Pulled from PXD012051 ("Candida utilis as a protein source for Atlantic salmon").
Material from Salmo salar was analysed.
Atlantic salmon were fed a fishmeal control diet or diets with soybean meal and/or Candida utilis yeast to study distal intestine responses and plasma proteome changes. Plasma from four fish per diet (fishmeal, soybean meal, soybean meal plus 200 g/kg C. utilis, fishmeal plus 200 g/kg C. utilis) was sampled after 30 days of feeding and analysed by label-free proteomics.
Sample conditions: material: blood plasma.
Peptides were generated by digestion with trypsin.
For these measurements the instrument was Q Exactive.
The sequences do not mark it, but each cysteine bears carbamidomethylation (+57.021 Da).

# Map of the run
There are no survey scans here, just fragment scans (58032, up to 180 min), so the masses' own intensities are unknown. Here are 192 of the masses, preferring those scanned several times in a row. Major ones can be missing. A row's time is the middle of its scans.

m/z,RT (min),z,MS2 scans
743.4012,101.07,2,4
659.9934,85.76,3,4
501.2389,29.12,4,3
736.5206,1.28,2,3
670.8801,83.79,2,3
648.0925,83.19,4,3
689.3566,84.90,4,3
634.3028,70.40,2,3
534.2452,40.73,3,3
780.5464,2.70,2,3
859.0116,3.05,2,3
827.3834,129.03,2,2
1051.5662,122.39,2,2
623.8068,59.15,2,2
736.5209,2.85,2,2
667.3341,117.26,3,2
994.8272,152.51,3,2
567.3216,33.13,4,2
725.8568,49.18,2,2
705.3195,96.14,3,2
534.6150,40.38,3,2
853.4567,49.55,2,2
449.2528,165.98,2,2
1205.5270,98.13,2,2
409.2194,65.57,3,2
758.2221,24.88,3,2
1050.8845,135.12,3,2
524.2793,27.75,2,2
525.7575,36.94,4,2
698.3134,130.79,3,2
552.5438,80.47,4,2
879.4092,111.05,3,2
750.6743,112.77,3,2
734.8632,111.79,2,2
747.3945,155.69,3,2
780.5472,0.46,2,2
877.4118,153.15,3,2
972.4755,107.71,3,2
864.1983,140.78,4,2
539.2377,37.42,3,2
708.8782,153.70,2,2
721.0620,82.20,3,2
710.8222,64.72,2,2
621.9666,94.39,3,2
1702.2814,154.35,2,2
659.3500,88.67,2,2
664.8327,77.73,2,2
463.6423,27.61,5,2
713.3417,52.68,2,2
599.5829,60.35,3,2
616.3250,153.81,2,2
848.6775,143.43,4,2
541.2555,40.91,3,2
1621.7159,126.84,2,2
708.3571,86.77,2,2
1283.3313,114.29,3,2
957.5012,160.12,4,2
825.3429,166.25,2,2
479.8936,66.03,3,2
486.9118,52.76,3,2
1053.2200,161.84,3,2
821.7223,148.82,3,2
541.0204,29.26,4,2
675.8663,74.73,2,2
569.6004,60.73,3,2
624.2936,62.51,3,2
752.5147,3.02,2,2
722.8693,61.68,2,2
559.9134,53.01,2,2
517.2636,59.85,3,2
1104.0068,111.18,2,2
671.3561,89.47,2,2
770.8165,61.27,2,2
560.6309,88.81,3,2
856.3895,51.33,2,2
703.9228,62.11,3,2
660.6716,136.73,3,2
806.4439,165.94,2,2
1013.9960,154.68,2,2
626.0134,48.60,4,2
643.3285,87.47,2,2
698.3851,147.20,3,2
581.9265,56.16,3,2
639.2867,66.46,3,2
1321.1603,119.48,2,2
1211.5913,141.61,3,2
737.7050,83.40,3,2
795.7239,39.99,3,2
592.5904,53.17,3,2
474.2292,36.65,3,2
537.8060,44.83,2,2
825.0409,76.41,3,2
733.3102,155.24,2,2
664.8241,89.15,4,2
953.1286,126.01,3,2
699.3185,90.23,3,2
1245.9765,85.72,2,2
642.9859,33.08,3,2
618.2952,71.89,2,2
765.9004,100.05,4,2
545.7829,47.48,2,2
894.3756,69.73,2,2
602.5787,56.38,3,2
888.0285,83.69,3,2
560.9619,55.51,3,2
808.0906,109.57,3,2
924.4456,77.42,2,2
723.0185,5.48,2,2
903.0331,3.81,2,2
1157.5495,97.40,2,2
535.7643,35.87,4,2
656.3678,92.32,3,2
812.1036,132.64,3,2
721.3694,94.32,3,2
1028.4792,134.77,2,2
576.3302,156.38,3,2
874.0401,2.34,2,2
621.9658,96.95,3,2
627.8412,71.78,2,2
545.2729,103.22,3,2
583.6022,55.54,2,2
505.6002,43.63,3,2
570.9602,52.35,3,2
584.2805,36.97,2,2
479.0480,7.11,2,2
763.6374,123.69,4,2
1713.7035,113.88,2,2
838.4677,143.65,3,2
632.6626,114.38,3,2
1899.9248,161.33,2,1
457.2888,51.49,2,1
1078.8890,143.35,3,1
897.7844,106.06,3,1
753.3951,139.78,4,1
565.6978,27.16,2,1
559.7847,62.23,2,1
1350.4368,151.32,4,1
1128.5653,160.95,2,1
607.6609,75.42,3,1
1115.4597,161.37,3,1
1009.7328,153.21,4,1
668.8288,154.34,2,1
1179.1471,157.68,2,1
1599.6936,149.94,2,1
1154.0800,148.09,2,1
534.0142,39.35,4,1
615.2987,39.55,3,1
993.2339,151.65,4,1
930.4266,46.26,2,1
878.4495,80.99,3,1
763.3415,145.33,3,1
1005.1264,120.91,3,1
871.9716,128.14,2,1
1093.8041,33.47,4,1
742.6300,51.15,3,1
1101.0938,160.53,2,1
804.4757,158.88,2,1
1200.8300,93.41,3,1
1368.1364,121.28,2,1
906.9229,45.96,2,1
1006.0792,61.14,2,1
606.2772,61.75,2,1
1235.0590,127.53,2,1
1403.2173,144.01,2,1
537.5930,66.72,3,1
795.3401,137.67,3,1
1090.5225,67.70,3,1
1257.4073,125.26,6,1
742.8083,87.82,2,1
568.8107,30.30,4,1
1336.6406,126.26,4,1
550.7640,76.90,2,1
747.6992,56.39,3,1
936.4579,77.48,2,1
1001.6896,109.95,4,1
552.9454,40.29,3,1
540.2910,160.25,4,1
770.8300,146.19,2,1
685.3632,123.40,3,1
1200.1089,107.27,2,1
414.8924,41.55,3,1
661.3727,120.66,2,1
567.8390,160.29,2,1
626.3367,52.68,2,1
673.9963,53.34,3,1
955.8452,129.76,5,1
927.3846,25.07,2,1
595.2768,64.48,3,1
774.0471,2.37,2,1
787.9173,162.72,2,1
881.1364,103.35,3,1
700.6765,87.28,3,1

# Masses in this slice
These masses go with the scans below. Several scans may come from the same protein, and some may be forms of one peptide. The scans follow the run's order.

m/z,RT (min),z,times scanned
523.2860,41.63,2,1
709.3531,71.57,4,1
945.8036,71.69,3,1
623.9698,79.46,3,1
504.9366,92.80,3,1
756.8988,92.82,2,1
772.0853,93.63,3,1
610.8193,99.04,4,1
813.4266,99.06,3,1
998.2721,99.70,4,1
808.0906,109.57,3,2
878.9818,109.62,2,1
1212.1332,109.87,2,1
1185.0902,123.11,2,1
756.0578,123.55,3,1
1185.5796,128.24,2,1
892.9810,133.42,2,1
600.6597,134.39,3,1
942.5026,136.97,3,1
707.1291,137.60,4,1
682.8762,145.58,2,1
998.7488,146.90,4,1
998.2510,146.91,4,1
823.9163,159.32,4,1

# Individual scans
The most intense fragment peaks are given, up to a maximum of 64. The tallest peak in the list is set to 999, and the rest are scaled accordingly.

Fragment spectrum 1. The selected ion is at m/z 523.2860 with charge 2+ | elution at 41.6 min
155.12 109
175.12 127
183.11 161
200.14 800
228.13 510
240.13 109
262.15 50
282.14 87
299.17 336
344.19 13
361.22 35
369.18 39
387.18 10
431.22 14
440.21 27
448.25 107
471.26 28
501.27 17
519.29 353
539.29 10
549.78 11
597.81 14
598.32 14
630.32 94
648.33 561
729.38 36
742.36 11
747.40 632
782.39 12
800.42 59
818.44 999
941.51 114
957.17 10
Interpreted peaks:
175.12	y1
200.14	a2
228.13	b2
262.15	y2
282.14	b3-NH3
299.17	b3
344.19	y3-NH3
361.22	y3
387.18	internal-VEAS
431.22	y4-NH3
448.25	y4
501.27	y5-H2O
519.29	y5
598.32	b6
630.32	y6-H2O
648.33	y6
729.38	y7-H2O
747.40	y7
800.42	y8-H2O
818.44	y8
Candidates, best first:
1. NLAVEASVSR	99%
From: Apolipoprotein B-100 isoform X1 (apobb.1, A0A1S3M8X5)

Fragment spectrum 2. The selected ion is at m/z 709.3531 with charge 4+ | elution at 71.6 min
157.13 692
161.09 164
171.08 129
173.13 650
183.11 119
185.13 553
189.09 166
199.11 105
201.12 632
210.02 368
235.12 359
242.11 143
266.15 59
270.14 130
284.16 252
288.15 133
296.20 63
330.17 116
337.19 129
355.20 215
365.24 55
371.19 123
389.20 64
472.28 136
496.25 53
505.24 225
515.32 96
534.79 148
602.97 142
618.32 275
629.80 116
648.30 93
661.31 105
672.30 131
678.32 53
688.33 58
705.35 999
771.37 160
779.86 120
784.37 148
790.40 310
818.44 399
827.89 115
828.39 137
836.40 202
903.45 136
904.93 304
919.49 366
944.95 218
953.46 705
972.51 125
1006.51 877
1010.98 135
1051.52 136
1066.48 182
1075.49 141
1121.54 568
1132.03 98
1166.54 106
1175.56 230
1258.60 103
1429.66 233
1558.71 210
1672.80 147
Interpreted peaks:
157.13	a2
161.09	internal-TS-CO
171.08	internal-TS-H2O
173.13	internal-SL-CO
183.11	internal-SL-H2O
185.13	b2
189.09	internal-TS
201.12	internal-SL
235.12	internal-PH
270.14	internal-SLS-H2O
288.15	internal-SLS
330.17	internal-SLE
355.20	b4-H2O
389.20	internal-TSLS
505.24	y4
618.32	y5
629.80	y11^2
678.32	y12-NH3^2
688.33	y6-NH3
705.35	y6
779.86	y14^2
818.44	y7
827.89	y15-NH3^2
828.39	y15-NH3^2 iso1
836.40	y15^2
904.93	y16^2
919.49	y8
953.46	y17^2
1006.51	y9
1066.48	y19-NH3^2
1121.54	y10
1166.54	y21-NH3^2
1258.60	y11
1429.66	y13
1558.71	y14
Candidates, best first:
1. LATSLSLENPHIEGNHDSTISLNTDR	99%
From: Apolipoprotein B-100 isoform X1 (apobb.1, A0A1S3M8X5)

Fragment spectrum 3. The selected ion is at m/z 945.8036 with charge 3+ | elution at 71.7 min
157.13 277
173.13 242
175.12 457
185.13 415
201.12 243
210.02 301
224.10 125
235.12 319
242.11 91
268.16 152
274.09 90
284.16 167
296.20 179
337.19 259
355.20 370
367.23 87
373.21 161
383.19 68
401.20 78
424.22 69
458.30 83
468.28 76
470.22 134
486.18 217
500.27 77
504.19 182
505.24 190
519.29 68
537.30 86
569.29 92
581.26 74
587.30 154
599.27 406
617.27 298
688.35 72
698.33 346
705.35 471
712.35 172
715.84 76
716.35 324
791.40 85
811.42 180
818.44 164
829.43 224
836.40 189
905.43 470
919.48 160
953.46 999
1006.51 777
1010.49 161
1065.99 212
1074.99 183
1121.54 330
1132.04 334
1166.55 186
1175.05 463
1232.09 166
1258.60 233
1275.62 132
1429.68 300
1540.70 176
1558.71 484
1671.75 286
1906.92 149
Interpreted peaks:
157.13	a2
173.13	internal-SL-CO
175.12	y1
185.13	b2
201.12	internal-SL
235.12	internal-PH
268.16	b3-H2O
355.20	b4-H2O
373.21	b4
468.28	b5-H2O
505.24	y4
705.35	y6
818.44	y7
836.40	y15^2
919.48	y8
953.46	y17^2
1006.51	y9
1065.99	y19-H2O^2
1074.99	y19^2
1121.54	y10
1166.55	y21-NH3^2
1175.05	y21^2
1258.60	y11
1540.70	y14-H2O
1558.71	y14
Candidates, best first:
1. LATSLSLENPHIEGNHDSTISLNTDR with an M+1 precursor	99%
From: Apolipoprotein B-100 isoform X1 (apobb.1, A0A1S3M8X5)

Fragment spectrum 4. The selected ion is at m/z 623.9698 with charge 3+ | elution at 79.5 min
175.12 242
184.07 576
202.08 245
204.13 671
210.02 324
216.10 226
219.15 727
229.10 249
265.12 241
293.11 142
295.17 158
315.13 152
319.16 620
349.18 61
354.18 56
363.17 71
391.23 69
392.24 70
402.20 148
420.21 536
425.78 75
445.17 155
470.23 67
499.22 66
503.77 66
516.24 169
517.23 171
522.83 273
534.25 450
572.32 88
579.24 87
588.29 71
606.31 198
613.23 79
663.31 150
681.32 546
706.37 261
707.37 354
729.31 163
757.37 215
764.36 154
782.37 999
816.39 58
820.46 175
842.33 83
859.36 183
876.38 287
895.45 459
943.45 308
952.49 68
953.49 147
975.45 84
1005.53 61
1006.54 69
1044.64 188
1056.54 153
Interpreted peaks:
184.07	internal-SN-H2O
202.08	internal-SN
204.13	y2
216.10	internal-NT
219.15	a2
315.13	internal-NEA
319.16	y3
363.17	internal-TFN
402.20	y4-H2O
420.21	y4
445.17	internal-SNNE
516.24	y5-H2O
517.23	y5-NH3
534.25	y5
663.31	y6-H2O
681.32	y6
764.36	y7-H2O
782.37	y7
859.36	b8-NH3
876.38	b8
895.45	y8
975.45	b9
Candidates, best first:
1. FVSNNEANVLTFNTN(deam)GK	98%
From: Apolipoprotein B-100 isoform X1 (apobb.1, A0A1S3M8X5)

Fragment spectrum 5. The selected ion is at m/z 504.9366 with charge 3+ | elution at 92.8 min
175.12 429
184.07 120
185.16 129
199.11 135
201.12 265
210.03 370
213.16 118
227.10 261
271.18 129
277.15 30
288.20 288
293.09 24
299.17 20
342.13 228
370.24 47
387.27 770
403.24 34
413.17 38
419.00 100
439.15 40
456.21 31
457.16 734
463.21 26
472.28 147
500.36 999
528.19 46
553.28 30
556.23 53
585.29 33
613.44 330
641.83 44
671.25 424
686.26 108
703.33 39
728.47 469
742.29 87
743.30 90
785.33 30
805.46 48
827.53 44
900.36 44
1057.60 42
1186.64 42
Interpreted peaks:
175.12	y1
185.16	internal-LV-CO
199.11	internal-PE-CO
213.16	internal-LV
227.10	internal-PE
271.18	y2-NH3
288.20	y2
342.13	internal-PED
370.24	y3-NH3
387.27	y3
413.17	internal-APED
456.21	b5
457.16	internal-PEDD
500.36	y4
556.23	internal-PEDDV
613.44	y5
671.25	internal-PEDDVD
686.26	b7
728.47	y6
785.33	b8
827.53	y7
900.36	b9
1057.60	y9
1186.64	y10
Candidates, best first:
1. ASAPEDDVDILVIR	99%
From: Apolipoprotein B-100 isoform X1 (apobb.1, A0A1S3M8X5)

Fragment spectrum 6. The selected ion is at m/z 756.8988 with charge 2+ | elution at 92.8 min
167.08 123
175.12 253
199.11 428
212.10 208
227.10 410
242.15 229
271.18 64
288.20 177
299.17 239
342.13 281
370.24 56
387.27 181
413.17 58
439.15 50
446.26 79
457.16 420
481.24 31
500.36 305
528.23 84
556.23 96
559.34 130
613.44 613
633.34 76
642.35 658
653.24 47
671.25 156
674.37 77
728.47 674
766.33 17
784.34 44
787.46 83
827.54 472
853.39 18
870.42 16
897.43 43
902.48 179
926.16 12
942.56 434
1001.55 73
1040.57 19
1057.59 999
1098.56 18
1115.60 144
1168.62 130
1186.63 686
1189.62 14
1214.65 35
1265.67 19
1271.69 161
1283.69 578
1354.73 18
Same neutral mass as scan 5, in a different charge state and at about the same time. Shared peaks include scan 5's y2, y3, y4, y5, y6, y7, y9 and y10.
Interpreted peaks:
175.12	y1
199.11	internal-PE-CO
212.10	b3-H2O
227.10	internal-PE
271.18	y2-NH3
288.20	y2
342.13	internal-PED
370.24	y3-NH3
387.27	y3
413.17	internal-APED
457.16	internal-PEDD
500.36	y4
556.23	internal-PEDDV
613.44	y5
633.34	y11-H2O^2
642.35	y11^2
728.47	y6
827.54	y7
942.56	y8
1040.57	y9-NH3
1057.59	y9
1168.62	y10-H2O
1186.63	y10
1265.67	y11-H2O
1283.69	y11
1354.73	y12
Candidates, best first:
1. ASAPEDDVDILVIR	99%
From: Apolipoprotein B-100 isoform X1 (apobb.1, A0A1S3M8X5)

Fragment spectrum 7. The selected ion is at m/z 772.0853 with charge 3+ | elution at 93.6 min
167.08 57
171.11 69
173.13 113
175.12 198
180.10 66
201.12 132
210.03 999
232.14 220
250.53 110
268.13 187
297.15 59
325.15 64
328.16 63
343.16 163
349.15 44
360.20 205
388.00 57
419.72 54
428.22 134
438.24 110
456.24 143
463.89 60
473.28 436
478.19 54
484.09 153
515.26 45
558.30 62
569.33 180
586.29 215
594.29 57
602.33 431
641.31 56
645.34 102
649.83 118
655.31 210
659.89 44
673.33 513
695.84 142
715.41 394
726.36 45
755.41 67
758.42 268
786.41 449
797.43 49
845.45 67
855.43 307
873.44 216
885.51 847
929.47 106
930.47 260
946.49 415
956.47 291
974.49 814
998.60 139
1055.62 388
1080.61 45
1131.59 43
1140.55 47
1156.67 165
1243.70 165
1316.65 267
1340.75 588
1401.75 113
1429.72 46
Interpreted peaks:
171.11	internal-GL
173.13	internal-SI-CO
175.12	y1
201.12	internal-SI
232.14	y2
328.16	b7-H2O^2
343.16	internal-PSTG
360.20	y3
428.22	b4
456.24	internal-PSTGL
473.28	y4
515.26	b5
558.30	a6
569.33	internal-PSTGLL
586.29	b6
602.33	y5
645.34	a7
655.31	b7-H2O
673.33	b7
715.41	y6
755.41	y7-NH3
758.42	a8
786.41	b8
845.45	a9
855.43	b9-H2O
873.44	b9
885.51	y8
946.49	a10
956.47	b10-H2O
974.49	b10
998.60	y9
1055.62	y10
1140.55	b12-H2O
1156.67	y11
1243.70	y12
1316.65	b14
1340.75	y13
1429.72	b15
Candidates, best first:
1. RDGVSASISTPSTGLLGLELQGR	99%
From: Apolipoprotein B-100 isoform X1 (apobb.1, A0A1S3M8X5)

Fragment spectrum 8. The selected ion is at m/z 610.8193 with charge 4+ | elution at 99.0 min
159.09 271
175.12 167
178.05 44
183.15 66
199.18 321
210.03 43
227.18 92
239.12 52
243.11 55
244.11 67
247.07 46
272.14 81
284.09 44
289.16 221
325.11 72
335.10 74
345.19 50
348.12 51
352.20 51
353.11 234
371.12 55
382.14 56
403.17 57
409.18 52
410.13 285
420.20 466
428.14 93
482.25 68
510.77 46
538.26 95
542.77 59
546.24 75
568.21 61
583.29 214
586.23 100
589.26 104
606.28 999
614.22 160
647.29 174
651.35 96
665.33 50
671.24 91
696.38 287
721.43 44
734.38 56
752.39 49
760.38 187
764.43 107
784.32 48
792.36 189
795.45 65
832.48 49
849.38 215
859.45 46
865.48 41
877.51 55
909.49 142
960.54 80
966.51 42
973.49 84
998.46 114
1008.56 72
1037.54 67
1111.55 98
Interpreted peaks:
175.12	y1
199.18	a2
227.18	b2
345.19	y3-CH4SO
348.12	internal-TMD
352.20	internal-LTH
409.18	y3
482.25	y4-CH4SO
542.77	y9-NH3^2
546.24	y4
583.29	y5-CH4SO
647.29	y5
665.33	y11^2
696.38	y6-CH4SO
760.38	y6
764.43	b7
795.45	y7-CH4SO
859.45	y7
877.51	b8
909.49	y8-CH4SO
973.49	y8
1037.54	y9-CH4SO
Candidates, best first:
1. IILTHADLTMDIQNVITHSM(ox)R with an M+2 precursor	98%
From: Apolipoprotein B-100 isoform X1 (apobb.1, A0A1S3M8X5)

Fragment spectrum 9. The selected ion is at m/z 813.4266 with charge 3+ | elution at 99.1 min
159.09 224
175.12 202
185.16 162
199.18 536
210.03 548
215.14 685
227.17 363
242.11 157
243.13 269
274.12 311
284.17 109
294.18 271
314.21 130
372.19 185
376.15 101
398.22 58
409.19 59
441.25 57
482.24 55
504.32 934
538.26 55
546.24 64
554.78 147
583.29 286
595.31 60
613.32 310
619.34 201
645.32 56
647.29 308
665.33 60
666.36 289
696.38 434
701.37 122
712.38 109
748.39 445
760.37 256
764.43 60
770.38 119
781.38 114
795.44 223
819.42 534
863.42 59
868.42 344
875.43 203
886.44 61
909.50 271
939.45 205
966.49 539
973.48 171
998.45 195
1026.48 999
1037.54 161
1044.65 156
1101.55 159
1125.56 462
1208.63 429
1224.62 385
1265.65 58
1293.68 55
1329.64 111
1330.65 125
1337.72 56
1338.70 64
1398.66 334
Interpreted peaks:
175.12	y1
199.18	a2
227.17	b2
409.19	y3
482.24	y4-CH4SO
546.24	y4
583.29	y5-CH4SO
647.29	y5
665.33	y11^2
696.38	y6-CH4SO
760.37	y6
764.43	b7
781.38	y13^2
795.44	y7-CH4SO
973.48	y8
1037.54	y9-CH4SO
1101.55	y9
1224.62	b11
1329.64	y11
1330.65	y11 iso1
1337.72	b12
Candidates, best first:
1. IILTHADLTMDIQNVITHSM(ox)R	99%
From: Apolipoprotein B-100 isoform X1 (apobb.1, A0A1S3M8X5)

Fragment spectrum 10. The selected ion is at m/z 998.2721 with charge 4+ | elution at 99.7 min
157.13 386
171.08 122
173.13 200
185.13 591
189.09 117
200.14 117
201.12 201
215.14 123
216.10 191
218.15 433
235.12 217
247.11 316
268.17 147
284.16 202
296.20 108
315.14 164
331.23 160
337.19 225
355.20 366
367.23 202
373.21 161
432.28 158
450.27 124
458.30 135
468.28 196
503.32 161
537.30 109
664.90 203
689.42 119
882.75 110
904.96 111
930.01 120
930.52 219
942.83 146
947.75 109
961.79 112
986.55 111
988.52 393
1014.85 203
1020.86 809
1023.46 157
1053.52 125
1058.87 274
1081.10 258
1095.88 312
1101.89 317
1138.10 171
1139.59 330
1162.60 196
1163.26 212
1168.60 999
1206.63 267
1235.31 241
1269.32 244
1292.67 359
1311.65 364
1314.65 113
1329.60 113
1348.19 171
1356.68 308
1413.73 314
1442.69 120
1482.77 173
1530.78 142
Interpreted peaks:
157.13	a2
171.08	internal-TS-H2O
185.13	b2
189.09	internal-TS
200.14	y2-H2O
201.12	y2-NH3
215.14	internal-TI
216.10	internal-NT
218.15	y2
235.12	internal-PH
268.17	b3-H2O
331.23	y3
355.20	b4-H2O
373.21	b4
432.28	y4
468.28	b5-H2O
503.32	y5
664.90	y13^2
689.42	y7
930.01	y18^2
930.52	y18^2 iso1
942.83	y27^3
986.55	y19^2
988.52	y28^3
1020.86	y29^3
1058.87	y30^3
1101.89	y31^3
1138.10	y22^2
1139.59	y32^3
1168.60	y33^3
1206.63	y23^2
1235.31	y35^3
1292.67	y25^2
1348.19	y26-H2O^2
1413.73	y27^2
1530.78	y29^2
Candidates, best first:
1. LATSLSLENPHIEGN(deam)HDSTISLNTDRLEAAVSVATIAK with an M+1 precursor	50%
2. LATSLSLENPHIEGNHDSTISLNTDRLEAAVSVATIAK with an M+2 precursor	35%
3. another sequence or form	15%
Either deamidation, or the instrument picked a heavier isotope.
From: Apolipoprotein B-100 isoform X1 (apobb.1, A0A1S3M8X5)

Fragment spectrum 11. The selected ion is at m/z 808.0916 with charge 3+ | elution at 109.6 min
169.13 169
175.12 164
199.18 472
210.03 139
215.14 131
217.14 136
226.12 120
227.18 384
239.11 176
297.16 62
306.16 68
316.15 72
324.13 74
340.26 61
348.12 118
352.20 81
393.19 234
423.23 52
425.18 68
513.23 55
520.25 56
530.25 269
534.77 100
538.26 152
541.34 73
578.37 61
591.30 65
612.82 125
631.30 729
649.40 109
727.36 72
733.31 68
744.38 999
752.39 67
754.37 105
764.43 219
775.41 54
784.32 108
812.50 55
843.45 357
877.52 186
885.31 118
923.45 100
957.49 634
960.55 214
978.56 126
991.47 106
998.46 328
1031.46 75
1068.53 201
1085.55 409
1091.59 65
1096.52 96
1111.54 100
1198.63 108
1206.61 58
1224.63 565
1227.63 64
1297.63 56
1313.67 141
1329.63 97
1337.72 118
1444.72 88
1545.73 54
Compared with scan 9, the neutral mass is about 16.01 Da lighter. The peaks in common include that scan's b2, b7, b11, b12 and y1. Shifted by that mass: scan 9's y3 to 393.19, y4 to 530.25, y5 to 631.30, y6 to 744.38, y8 to 957.49.
Interpreted peaks:
175.12	y1
199.18	a2
215.14	internal-LT
227.18	b2
239.11	internal-TH
306.16	y2
316.15	y5^2
324.13	internal-HAD
340.26	b3
348.12	internal-TMD
352.20	internal-LTH
393.19	y3
423.23	internal-LTHA
425.18	internal-THAD
513.23	y4-NH3
530.25	y4
534.77	y9-NH3^2
578.37	b5
612.82	b11^2
631.30	y5
649.40	b6
727.36	y6-NH3
744.38	y6
764.43	b7
843.45	y7
877.52	b8
957.49	y8
960.55	b9-H2O
978.56	b9
1068.53	y9-NH3
1085.55	y9
1091.59	b10-H2O
1198.63	y10
1206.61	b11-H2O
1224.63	b11
1313.67	y11
1337.72	b12
Candidates, best first:
1. IILTHADLTMDIQNVITHSMR	99%
From: Apolipoprotein B-100 isoform X1 (apobb.1, A0A1S3M8X5)

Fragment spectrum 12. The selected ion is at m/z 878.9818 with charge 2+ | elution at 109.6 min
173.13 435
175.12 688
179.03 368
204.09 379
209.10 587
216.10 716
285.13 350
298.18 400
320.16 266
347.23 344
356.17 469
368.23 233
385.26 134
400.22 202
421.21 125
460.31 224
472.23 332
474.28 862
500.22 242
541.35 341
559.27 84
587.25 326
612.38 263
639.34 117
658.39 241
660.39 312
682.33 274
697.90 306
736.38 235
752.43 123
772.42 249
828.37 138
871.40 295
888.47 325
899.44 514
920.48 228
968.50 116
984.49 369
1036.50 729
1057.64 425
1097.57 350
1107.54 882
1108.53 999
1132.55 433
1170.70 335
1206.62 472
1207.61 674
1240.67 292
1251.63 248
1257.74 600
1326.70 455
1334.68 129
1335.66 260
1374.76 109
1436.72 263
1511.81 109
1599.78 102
Interpreted peaks:
216.10	b2
347.23	y3
460.31	y4
472.23	a4
500.22	b4
559.27	a5
587.25	b5
660.39	y6
682.33	b6-H2O
697.90	y13^2
871.40	b8
984.49	b9
1057.64	y10
1097.57	b10
1170.70	y11
1257.74	y12
Candidates, best first:
1. SQFHSLGNLIAELSLK	99%
From: Apolipoprotein B-100 isoform X1 (apobb.1, A0A1S3M8X5)

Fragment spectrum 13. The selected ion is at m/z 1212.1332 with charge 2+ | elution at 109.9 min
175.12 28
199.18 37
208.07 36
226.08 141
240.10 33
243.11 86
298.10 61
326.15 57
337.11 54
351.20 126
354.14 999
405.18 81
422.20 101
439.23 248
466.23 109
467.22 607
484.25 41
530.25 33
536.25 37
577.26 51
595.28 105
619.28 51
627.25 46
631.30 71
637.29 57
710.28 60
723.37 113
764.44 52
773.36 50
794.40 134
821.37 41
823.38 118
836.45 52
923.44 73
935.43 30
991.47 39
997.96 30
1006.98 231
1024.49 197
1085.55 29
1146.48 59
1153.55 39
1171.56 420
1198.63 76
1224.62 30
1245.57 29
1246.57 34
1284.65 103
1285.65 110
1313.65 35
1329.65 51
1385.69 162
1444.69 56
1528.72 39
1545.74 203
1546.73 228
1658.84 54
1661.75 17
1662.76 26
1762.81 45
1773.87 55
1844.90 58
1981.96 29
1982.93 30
Interpreted peaks:
175.12	y1
199.18	a2
530.25	y4
631.30	y5
764.44	b7
991.47	y17^2
1085.55	y9
1198.63	y10
1224.62	b11
1313.65	y11
1444.69	y12
1528.72	y13-NH3
1545.74	y13
1546.73	y13 iso1
1658.84	y14
1773.87	y15
1844.90	y16
1981.96	y17
Candidates, best first:
1. IILTHADLTMDIQNVITHSMR with an M+1 precursor	90%
From: Apolipoprotein B-100 isoform X1 (apobb.1, A0A1S3M8X5)

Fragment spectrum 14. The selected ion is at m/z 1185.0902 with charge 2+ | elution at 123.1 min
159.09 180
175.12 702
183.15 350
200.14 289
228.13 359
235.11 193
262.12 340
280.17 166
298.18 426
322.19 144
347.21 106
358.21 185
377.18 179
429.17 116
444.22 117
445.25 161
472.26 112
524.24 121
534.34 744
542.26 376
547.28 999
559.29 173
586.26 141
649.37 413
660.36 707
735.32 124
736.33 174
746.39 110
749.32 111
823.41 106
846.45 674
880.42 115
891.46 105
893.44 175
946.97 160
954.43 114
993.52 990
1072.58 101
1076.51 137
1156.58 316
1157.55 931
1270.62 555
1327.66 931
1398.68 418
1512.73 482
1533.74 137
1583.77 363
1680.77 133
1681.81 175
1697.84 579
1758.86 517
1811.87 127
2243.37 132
Interpreted peaks:
175.12	y1
200.14	internal-NL-CO
228.13	internal-NL
262.12	internal-FN
280.17	b3-H2O
298.18	b3
322.19	y2
358.21	internal-PIF
445.25	b4
472.26	internal-PIFN
534.34	y4
542.26	b5-NH3
559.29	b5
649.37	y5
746.39	y6-H2O
893.44	y7
1157.55	y9
1270.62	y10
1327.66	y11
1512.73	y13
1583.77	y14
Candidates, best first:
1. SPIFNLNANAGLYTEDDLVFR	99%
From: Apolipoprotein B-100 isoform X1 (apobb.1, A0A1S3M8X5)

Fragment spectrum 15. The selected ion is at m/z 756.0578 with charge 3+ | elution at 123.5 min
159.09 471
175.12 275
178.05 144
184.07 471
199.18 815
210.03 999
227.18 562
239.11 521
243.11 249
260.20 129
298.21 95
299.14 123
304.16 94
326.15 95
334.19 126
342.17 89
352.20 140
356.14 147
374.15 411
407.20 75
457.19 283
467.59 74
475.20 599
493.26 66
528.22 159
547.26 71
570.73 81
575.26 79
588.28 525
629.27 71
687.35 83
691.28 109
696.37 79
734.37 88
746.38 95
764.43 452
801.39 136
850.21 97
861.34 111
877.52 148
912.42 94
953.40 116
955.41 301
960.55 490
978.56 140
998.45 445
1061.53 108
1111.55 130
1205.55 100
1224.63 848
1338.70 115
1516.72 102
Relative to scan 11, the neutral mass is about 156.10 Da lighter. Shared peaks include that scan's b2, b7, b8, b9 and b11. Moved by the same mass: that scan's y4 to 374.15 (y3 here), y5 to 475.20 (y4 here), y6 to 588.28 (y5 here), y7 to 687.35 (y6 here), y8 to 801.39 (y7 here).
Interpreted peaks:
199.18	a2
227.18	b2
239.11	internal-TH
243.11	internal-QN
326.15	internal-THS
334.19	internal-LTH-H2O
352.20	internal-LTH
356.14	y3-H2O
374.15	y3
457.19	y4-H2O
475.20	y4
588.28	y5
687.35	y6
764.43	b7
801.39	y7
877.52	b8
912.42	y8-NH3
960.55	b9-H2O
978.56	b9
1224.63	b11
Candidates, best first:
1. IILTHADLTMDIQNVITHSM	99%
From: Apolipoprotein B-100 isoform X1 (apobb.1, A0A1S3M8X5)

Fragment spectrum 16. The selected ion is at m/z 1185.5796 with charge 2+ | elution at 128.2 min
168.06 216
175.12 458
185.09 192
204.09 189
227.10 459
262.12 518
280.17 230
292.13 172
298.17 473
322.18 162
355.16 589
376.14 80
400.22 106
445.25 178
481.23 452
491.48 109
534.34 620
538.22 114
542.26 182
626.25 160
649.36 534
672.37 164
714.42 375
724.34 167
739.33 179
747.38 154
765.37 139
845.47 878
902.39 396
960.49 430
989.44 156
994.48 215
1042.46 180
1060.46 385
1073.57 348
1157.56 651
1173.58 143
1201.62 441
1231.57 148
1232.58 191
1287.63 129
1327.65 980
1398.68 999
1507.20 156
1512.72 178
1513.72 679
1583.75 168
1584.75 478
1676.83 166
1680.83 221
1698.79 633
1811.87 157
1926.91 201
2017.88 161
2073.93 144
Against scan 14, the neutral mass is about 0.98 Da heavier. Recurring here: that scan's b3, b4, y1, y2, y4, y5, y9 and y11. Shifted by that mass: scan 14's y13 to 1513.72, y14 to 1584.75.
Interpreted peaks:
175.12	y1
185.09	b2
262.12	internal-FN
280.17	b3-H2O
298.17	b3
322.18	y2
445.25	b4
534.34	y4
542.26	b5-NH3
649.36	y5
672.37	b6
747.38	y6-NH3
994.48	y8
1157.56	y9
1327.65	y11
1398.68	y12
1513.72	y13
1584.75	y14
1698.79	y15
1811.87	y16
Candidates, best first:
1. SPIFNLNAN(deam)AGLYTEDDLVFR	90%
2. SPIFNLN(deam)ANAGLYTEDDLVFR	10%
Localization is not certain.
From: Apolipoprotein B-100 isoform X1 (apobb.1, A0A1S3M8X5)

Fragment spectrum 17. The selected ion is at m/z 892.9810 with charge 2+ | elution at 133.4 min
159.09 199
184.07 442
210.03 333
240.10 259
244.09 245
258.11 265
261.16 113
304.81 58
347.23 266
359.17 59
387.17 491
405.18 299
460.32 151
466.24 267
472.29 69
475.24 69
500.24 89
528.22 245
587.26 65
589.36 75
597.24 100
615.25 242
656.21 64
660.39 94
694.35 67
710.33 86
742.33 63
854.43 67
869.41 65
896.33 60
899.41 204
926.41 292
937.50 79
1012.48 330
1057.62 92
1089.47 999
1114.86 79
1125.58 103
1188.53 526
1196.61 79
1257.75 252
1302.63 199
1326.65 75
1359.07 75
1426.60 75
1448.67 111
Interpreted peaks:
244.09	b2
347.23	y3
460.32	y4
528.22	b4
587.26	a5
589.36	y5
597.24	b5-H2O
615.25	b5
660.39	y6
710.33	b6-H2O
899.41	b8
1012.48	b9
1057.62	y10
1125.58	b10
1196.61	b11
1257.75	y12
Candidates, best first:
1. S(fo)QFHSLGNLIAELSLK	45%
2. (fo)-SQFHSLGNLIAELSLK	35%
3. another sequence or form	20%
Localization is not certain.
From: Apolipoprotein B-100 isoform X1 (apobb.1, A0A1S3M8X5)

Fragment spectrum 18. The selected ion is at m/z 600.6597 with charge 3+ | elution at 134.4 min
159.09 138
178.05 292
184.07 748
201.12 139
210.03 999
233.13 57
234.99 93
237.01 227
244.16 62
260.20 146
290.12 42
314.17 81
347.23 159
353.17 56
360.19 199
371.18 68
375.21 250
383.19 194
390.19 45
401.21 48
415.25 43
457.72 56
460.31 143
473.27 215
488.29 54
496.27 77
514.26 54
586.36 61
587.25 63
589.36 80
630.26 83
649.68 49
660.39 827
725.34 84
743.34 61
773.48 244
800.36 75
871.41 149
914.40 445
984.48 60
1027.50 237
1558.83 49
Relative to scan 12, this peptide measures about 43.01 Da heavier. The peaks in common include scan 12's y3, y4 and y6. Shifted by that mass: scan 12's b5 to 630.26, b8 to 914.40, b9 to 1027.50.
Interpreted peaks:
260.20	y2
314.17	internal-IAE
347.23	y3
457.72	b8^2
460.31	y4
514.26	b9^2
589.36	y5
630.26	b5
660.39	y6
725.34	b6-H2O
743.34	b6
773.48	y7
800.36	b7
914.40	b8
1027.50	b9
Candidates, best first:
1. (carb)-SQFHSLGNLIAELSLK	70%
2. another sequence or form	30%
From: Apolipoprotein B-100 isoform X1 (apobb.1, A0A1S3M8X5), if the peptide is right

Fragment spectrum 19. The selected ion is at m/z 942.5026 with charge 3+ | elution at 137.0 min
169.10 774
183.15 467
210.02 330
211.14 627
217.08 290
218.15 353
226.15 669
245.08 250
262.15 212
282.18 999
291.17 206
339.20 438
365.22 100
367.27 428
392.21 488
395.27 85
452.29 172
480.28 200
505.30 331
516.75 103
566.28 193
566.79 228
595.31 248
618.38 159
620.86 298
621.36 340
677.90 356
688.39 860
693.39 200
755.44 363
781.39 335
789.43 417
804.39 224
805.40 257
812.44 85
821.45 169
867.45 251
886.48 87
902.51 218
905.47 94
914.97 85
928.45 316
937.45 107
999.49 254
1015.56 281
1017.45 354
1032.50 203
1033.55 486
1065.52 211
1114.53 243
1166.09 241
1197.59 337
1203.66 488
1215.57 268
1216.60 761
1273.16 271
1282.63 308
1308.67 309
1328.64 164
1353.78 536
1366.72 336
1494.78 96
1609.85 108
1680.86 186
Interpreted peaks:
183.15	a2
211.14	b2
282.18	b3
291.17	y3
367.27	a4
392.21	y4
395.27	b4
505.30	y5
618.38	y6
755.44	y7
886.48	y8
905.47	y16-H2O^2
1033.55	y9
1203.66	y11
1366.72	y12
1609.85	y14
1680.86	y15
Candidates, best first:
1. LPAITSTLNSFADKYGIFMHLITSGK	99%
From: Apolipoprotein B-100 isoform X1 (apobb.1, A0A1S3M8X5)

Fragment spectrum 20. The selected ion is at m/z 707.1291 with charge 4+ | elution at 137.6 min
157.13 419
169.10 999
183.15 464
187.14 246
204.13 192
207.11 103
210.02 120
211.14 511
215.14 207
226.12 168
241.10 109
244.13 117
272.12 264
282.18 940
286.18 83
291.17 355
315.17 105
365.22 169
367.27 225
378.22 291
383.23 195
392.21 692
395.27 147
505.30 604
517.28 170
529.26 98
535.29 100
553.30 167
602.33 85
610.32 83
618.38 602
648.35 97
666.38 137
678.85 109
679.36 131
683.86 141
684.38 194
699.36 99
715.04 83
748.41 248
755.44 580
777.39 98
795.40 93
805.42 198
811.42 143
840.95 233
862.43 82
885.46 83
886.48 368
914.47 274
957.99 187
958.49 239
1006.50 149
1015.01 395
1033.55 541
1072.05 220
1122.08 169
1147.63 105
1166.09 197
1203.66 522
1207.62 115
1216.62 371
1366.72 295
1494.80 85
Same neutral mass as scan 19, at another charge. Shared peaks include scan 19's y4, y5, y6, y7, y8, y9, y11 and y12.
Interpreted peaks:
169.10	internal-PA
183.15	a2
187.14	internal-IT-CO
204.13	y2
211.14	b2
215.14	internal-IT
244.13	internal-DK
282.18	b3
286.18	internal-AIT
291.17	y3
315.17	internal-LNS
367.27	a4
378.22	y7^2
383.23	internal-PAIT
392.21	y4
395.27	b4
505.30	y5
517.28	y9^2
529.26	internal-IFMH
602.33	y11^2
618.38	y6
666.38	b7-H2O
678.85	y25^4
683.86	y12^2
755.44	y7
777.39	y21^3
805.42	y14^2
840.95	y15^2
886.48	y8
914.47	y16^2
957.99	y17^2
958.49	y17^2 iso1
1006.50	y18-NH3^2
1015.01	y18^2
1033.55	y9
1122.08	y20^2
1203.66	y11
1366.72	y12
1494.80	y13
Candidates, best first:
1. LPAITSTLNSFADKYGIFMHLITSGK	99%
From: Apolipoprotein B-100 isoform X1 (apobb.1, A0A1S3M8X5)

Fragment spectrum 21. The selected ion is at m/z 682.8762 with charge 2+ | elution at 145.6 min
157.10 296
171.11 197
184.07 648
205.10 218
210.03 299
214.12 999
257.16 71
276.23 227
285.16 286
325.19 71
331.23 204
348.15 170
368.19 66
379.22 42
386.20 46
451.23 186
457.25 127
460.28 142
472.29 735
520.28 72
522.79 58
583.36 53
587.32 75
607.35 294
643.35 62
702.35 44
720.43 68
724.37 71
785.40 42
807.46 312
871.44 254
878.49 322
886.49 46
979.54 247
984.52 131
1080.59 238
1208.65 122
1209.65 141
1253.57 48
Interpreted peaks:
157.10	b1
214.12	b2
257.16	a3
285.16	b3
331.23	y3
348.15	internal-FEA
368.19	b4-H2O
386.20	b4
460.28	y4
607.35	y5
720.43	y6
807.46	y7
878.49	y8
979.54	y9
1080.59	y10
1208.65	y12
1209.65	y12 iso1
Candidates, best first:
1. (carb)-LGATTASIFEALK	90%
From: Apolipoprotein B-100 isoform X1 (apobb.1, A0A1S3M8X5)

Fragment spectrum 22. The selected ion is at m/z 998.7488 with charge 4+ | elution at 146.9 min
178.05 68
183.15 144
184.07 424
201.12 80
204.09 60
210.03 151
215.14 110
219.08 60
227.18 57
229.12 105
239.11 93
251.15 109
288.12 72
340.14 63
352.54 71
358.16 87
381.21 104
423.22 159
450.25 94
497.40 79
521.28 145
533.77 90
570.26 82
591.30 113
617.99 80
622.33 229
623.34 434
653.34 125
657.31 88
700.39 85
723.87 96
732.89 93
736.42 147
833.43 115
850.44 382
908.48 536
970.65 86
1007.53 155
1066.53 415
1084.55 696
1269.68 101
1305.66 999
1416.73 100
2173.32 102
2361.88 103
Interpreted peaks:
201.12	internal-SL
215.14	internal-TI
219.08	internal-MS
229.12	internal-ID
251.15	b2
288.12	internal-TAD
358.16	internal-EID
423.22	y3
450.25	b4
521.28	b5
533.77	b10-H2O^2
591.30	b11^2
622.33	b6
623.34	y5
653.34	y12^2
732.89	b14-H2O^2
736.42	y6
833.43	b8-NH3
850.44	b8
908.48	y8
1007.53	y9
1066.53	b10-H2O
1084.55	b10
1305.66	y12
1416.73	y13-NH3
Candidates, best first:
1. HIAQATIDFSPLTSLTADVEIDMSQPSNVGDISLFEK with an M+2 precursor	85%
2. another sequence or form	15%
From: Apolipoprotein B-100 isoform X1 (apobb.1, A0A1S3M8X5)

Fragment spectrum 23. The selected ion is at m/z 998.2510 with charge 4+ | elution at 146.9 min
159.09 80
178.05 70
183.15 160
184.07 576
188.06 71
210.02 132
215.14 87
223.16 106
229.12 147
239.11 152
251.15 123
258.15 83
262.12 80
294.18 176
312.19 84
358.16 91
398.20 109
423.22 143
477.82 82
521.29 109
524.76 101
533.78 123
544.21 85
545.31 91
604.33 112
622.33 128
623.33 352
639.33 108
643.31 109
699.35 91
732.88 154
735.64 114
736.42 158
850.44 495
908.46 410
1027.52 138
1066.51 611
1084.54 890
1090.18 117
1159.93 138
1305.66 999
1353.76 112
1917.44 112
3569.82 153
Interpreted peaks:
215.14	internal-TI
223.16	a2
229.12	internal-ID
251.15	b2
258.15	y2-H2O
294.18	internal-PLT-H2O
312.19	internal-PLT
358.16	internal-EID
398.20	internal-PSNV
423.22	y3
521.29	b5
533.78	b10-H2O^2
604.33	b6-H2O
622.33	b6
623.33	y5
639.33	b12-NH3^2
732.88	b14-H2O^2
736.42	y6
850.44	b8
908.46	y8
1066.51	b10-H2O
1084.54	b10
1305.66	y12
Candidates, best first:
1. HIAQATIDFSPLTSLTADVEIDMSQPSNVGDISLFEK	90%
From: Apolipoprotein B-100 isoform X1 (apobb.1, A0A1S3M8X5)

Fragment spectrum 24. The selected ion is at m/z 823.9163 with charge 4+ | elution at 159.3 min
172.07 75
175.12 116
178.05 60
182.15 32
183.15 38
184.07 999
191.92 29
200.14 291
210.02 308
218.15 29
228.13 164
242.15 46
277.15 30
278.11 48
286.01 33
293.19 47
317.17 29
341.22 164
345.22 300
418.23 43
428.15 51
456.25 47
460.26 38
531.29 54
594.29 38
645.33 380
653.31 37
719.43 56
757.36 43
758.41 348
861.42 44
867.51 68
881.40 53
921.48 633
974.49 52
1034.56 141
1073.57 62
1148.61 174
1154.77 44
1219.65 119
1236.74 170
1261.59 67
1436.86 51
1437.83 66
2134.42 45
Interpreted peaks:
172.07	b2
175.12	y1
200.14	internal-NI-CO
228.13	internal-NI
242.15	internal-LGA
277.15	internal-IY
278.11	internal-YN
341.22	internal-AVLG
345.22	y3
460.26	y4
531.29	y5
645.33	y6
758.41	y7
921.48	y8
1034.56	y9
1148.61	y10
1219.65	y11
1261.59	b12
Candidates, best first:
1. GNIDGTILEYNAVLGALDNEANIYLNADGLR with an M+1 precursor	70%
2. GNIDGTILEYNAVLGALDN(deam)EANIYLNADGLR	15%
3. another sequence or form	15%
Either deamidation, or the instrument picked a heavier isotope.
From: Apolipoprotein B-100 isoform X1 (apobb.1, A0A1S3M8X5)

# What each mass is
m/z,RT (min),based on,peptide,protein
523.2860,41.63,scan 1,NLAVEASVSR,apobb.1
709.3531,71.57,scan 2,LATSLSLENPHIEGNHDSTISLNTDR,apobb.1
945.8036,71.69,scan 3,LATSLSLENPHIEGNHDSTISLNTDR with an M+1 precursor,apobb.1
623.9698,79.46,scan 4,FVSNNEANVLTFNTN(deam)GK,apobb.1
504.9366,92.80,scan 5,ASAPEDDVDILVIR,apobb.1
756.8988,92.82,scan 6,ASAPEDDVDILVIR,apobb.1
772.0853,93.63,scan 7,RDGVSASISTPSTGLLGLELQGR,apobb.1
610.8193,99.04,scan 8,IILTHADLTMDIQNVITHSM(ox)R with an M+2 precursor,apobb.1
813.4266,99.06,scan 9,IILTHADLTMDIQNVITHSM(ox)R,apobb.1
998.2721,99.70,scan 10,LATSLSLENPHIEGN(deam)HDSTISLNTDRLEAAVSVATIAK with an M+1 precursor (uncertain),apobb.1
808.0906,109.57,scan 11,IILTHADLTMDIQNVITHSMR,apobb.1
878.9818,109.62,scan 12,SQFHSLGNLIAELSLK,apobb.1
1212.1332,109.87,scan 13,IILTHADLTMDIQNVITHSMR with an M+1 precursor,apobb.1
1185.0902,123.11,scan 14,SPIFNLNANAGLYTEDDLVFR,apobb.1
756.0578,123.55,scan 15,IILTHADLTMDIQNVITHSM,apobb.1
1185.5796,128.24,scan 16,SPIFNLNAN(deam)AGLYTEDDLVFR (site uncertain),apobb.1
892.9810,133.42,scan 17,S(fo)QFHSLGNLIAELSLK (site uncertain),apobb.1
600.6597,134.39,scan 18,(carb)-SQFHSLGNLIAELSLK (uncertain),"apobb.1, if the peptide is right"
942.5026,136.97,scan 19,LPAITSTLNSFADKYGIFMHLITSGK,apobb.1
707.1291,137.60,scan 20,LPAITSTLNSFADKYGIFMHLITSGK,apobb.1
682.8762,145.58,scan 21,(carb)-LGATTASIFEALK,apobb.1
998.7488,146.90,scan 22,HIAQATIDFSPLTSLTADVEIDMSQPSNVGDISLFEK with an M+2 precursor,apobb.1
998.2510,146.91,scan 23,HIAQATIDFSPLTSLTADVEIDMSQPSNVGDISLFEK,apobb.1
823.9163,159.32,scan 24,GNIDGTILEYNAVLGALDNEANIYLNADGLR with an M+1 precursor (uncertain),apobb.1

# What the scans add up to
- Scans 1, 2, 3, 4, 5, 6, 7, 8, 9, 10, 11, 12, 13, 14, 15, 16, 17, 19, 20, 21, 22, 23 and 24: 14 peptides of Apolipoprotein B-100 isoform X1 (apobb.1, A0A1S3M8X5). These scans cover residues 3018-3067, 3084-3121, 3189-3219, 3245-3254, 3261-3314, 3390-3410, 3444-3466, 3480-3493 and 3524-3549 of its 3630 residues. Scan 18 may belong here too.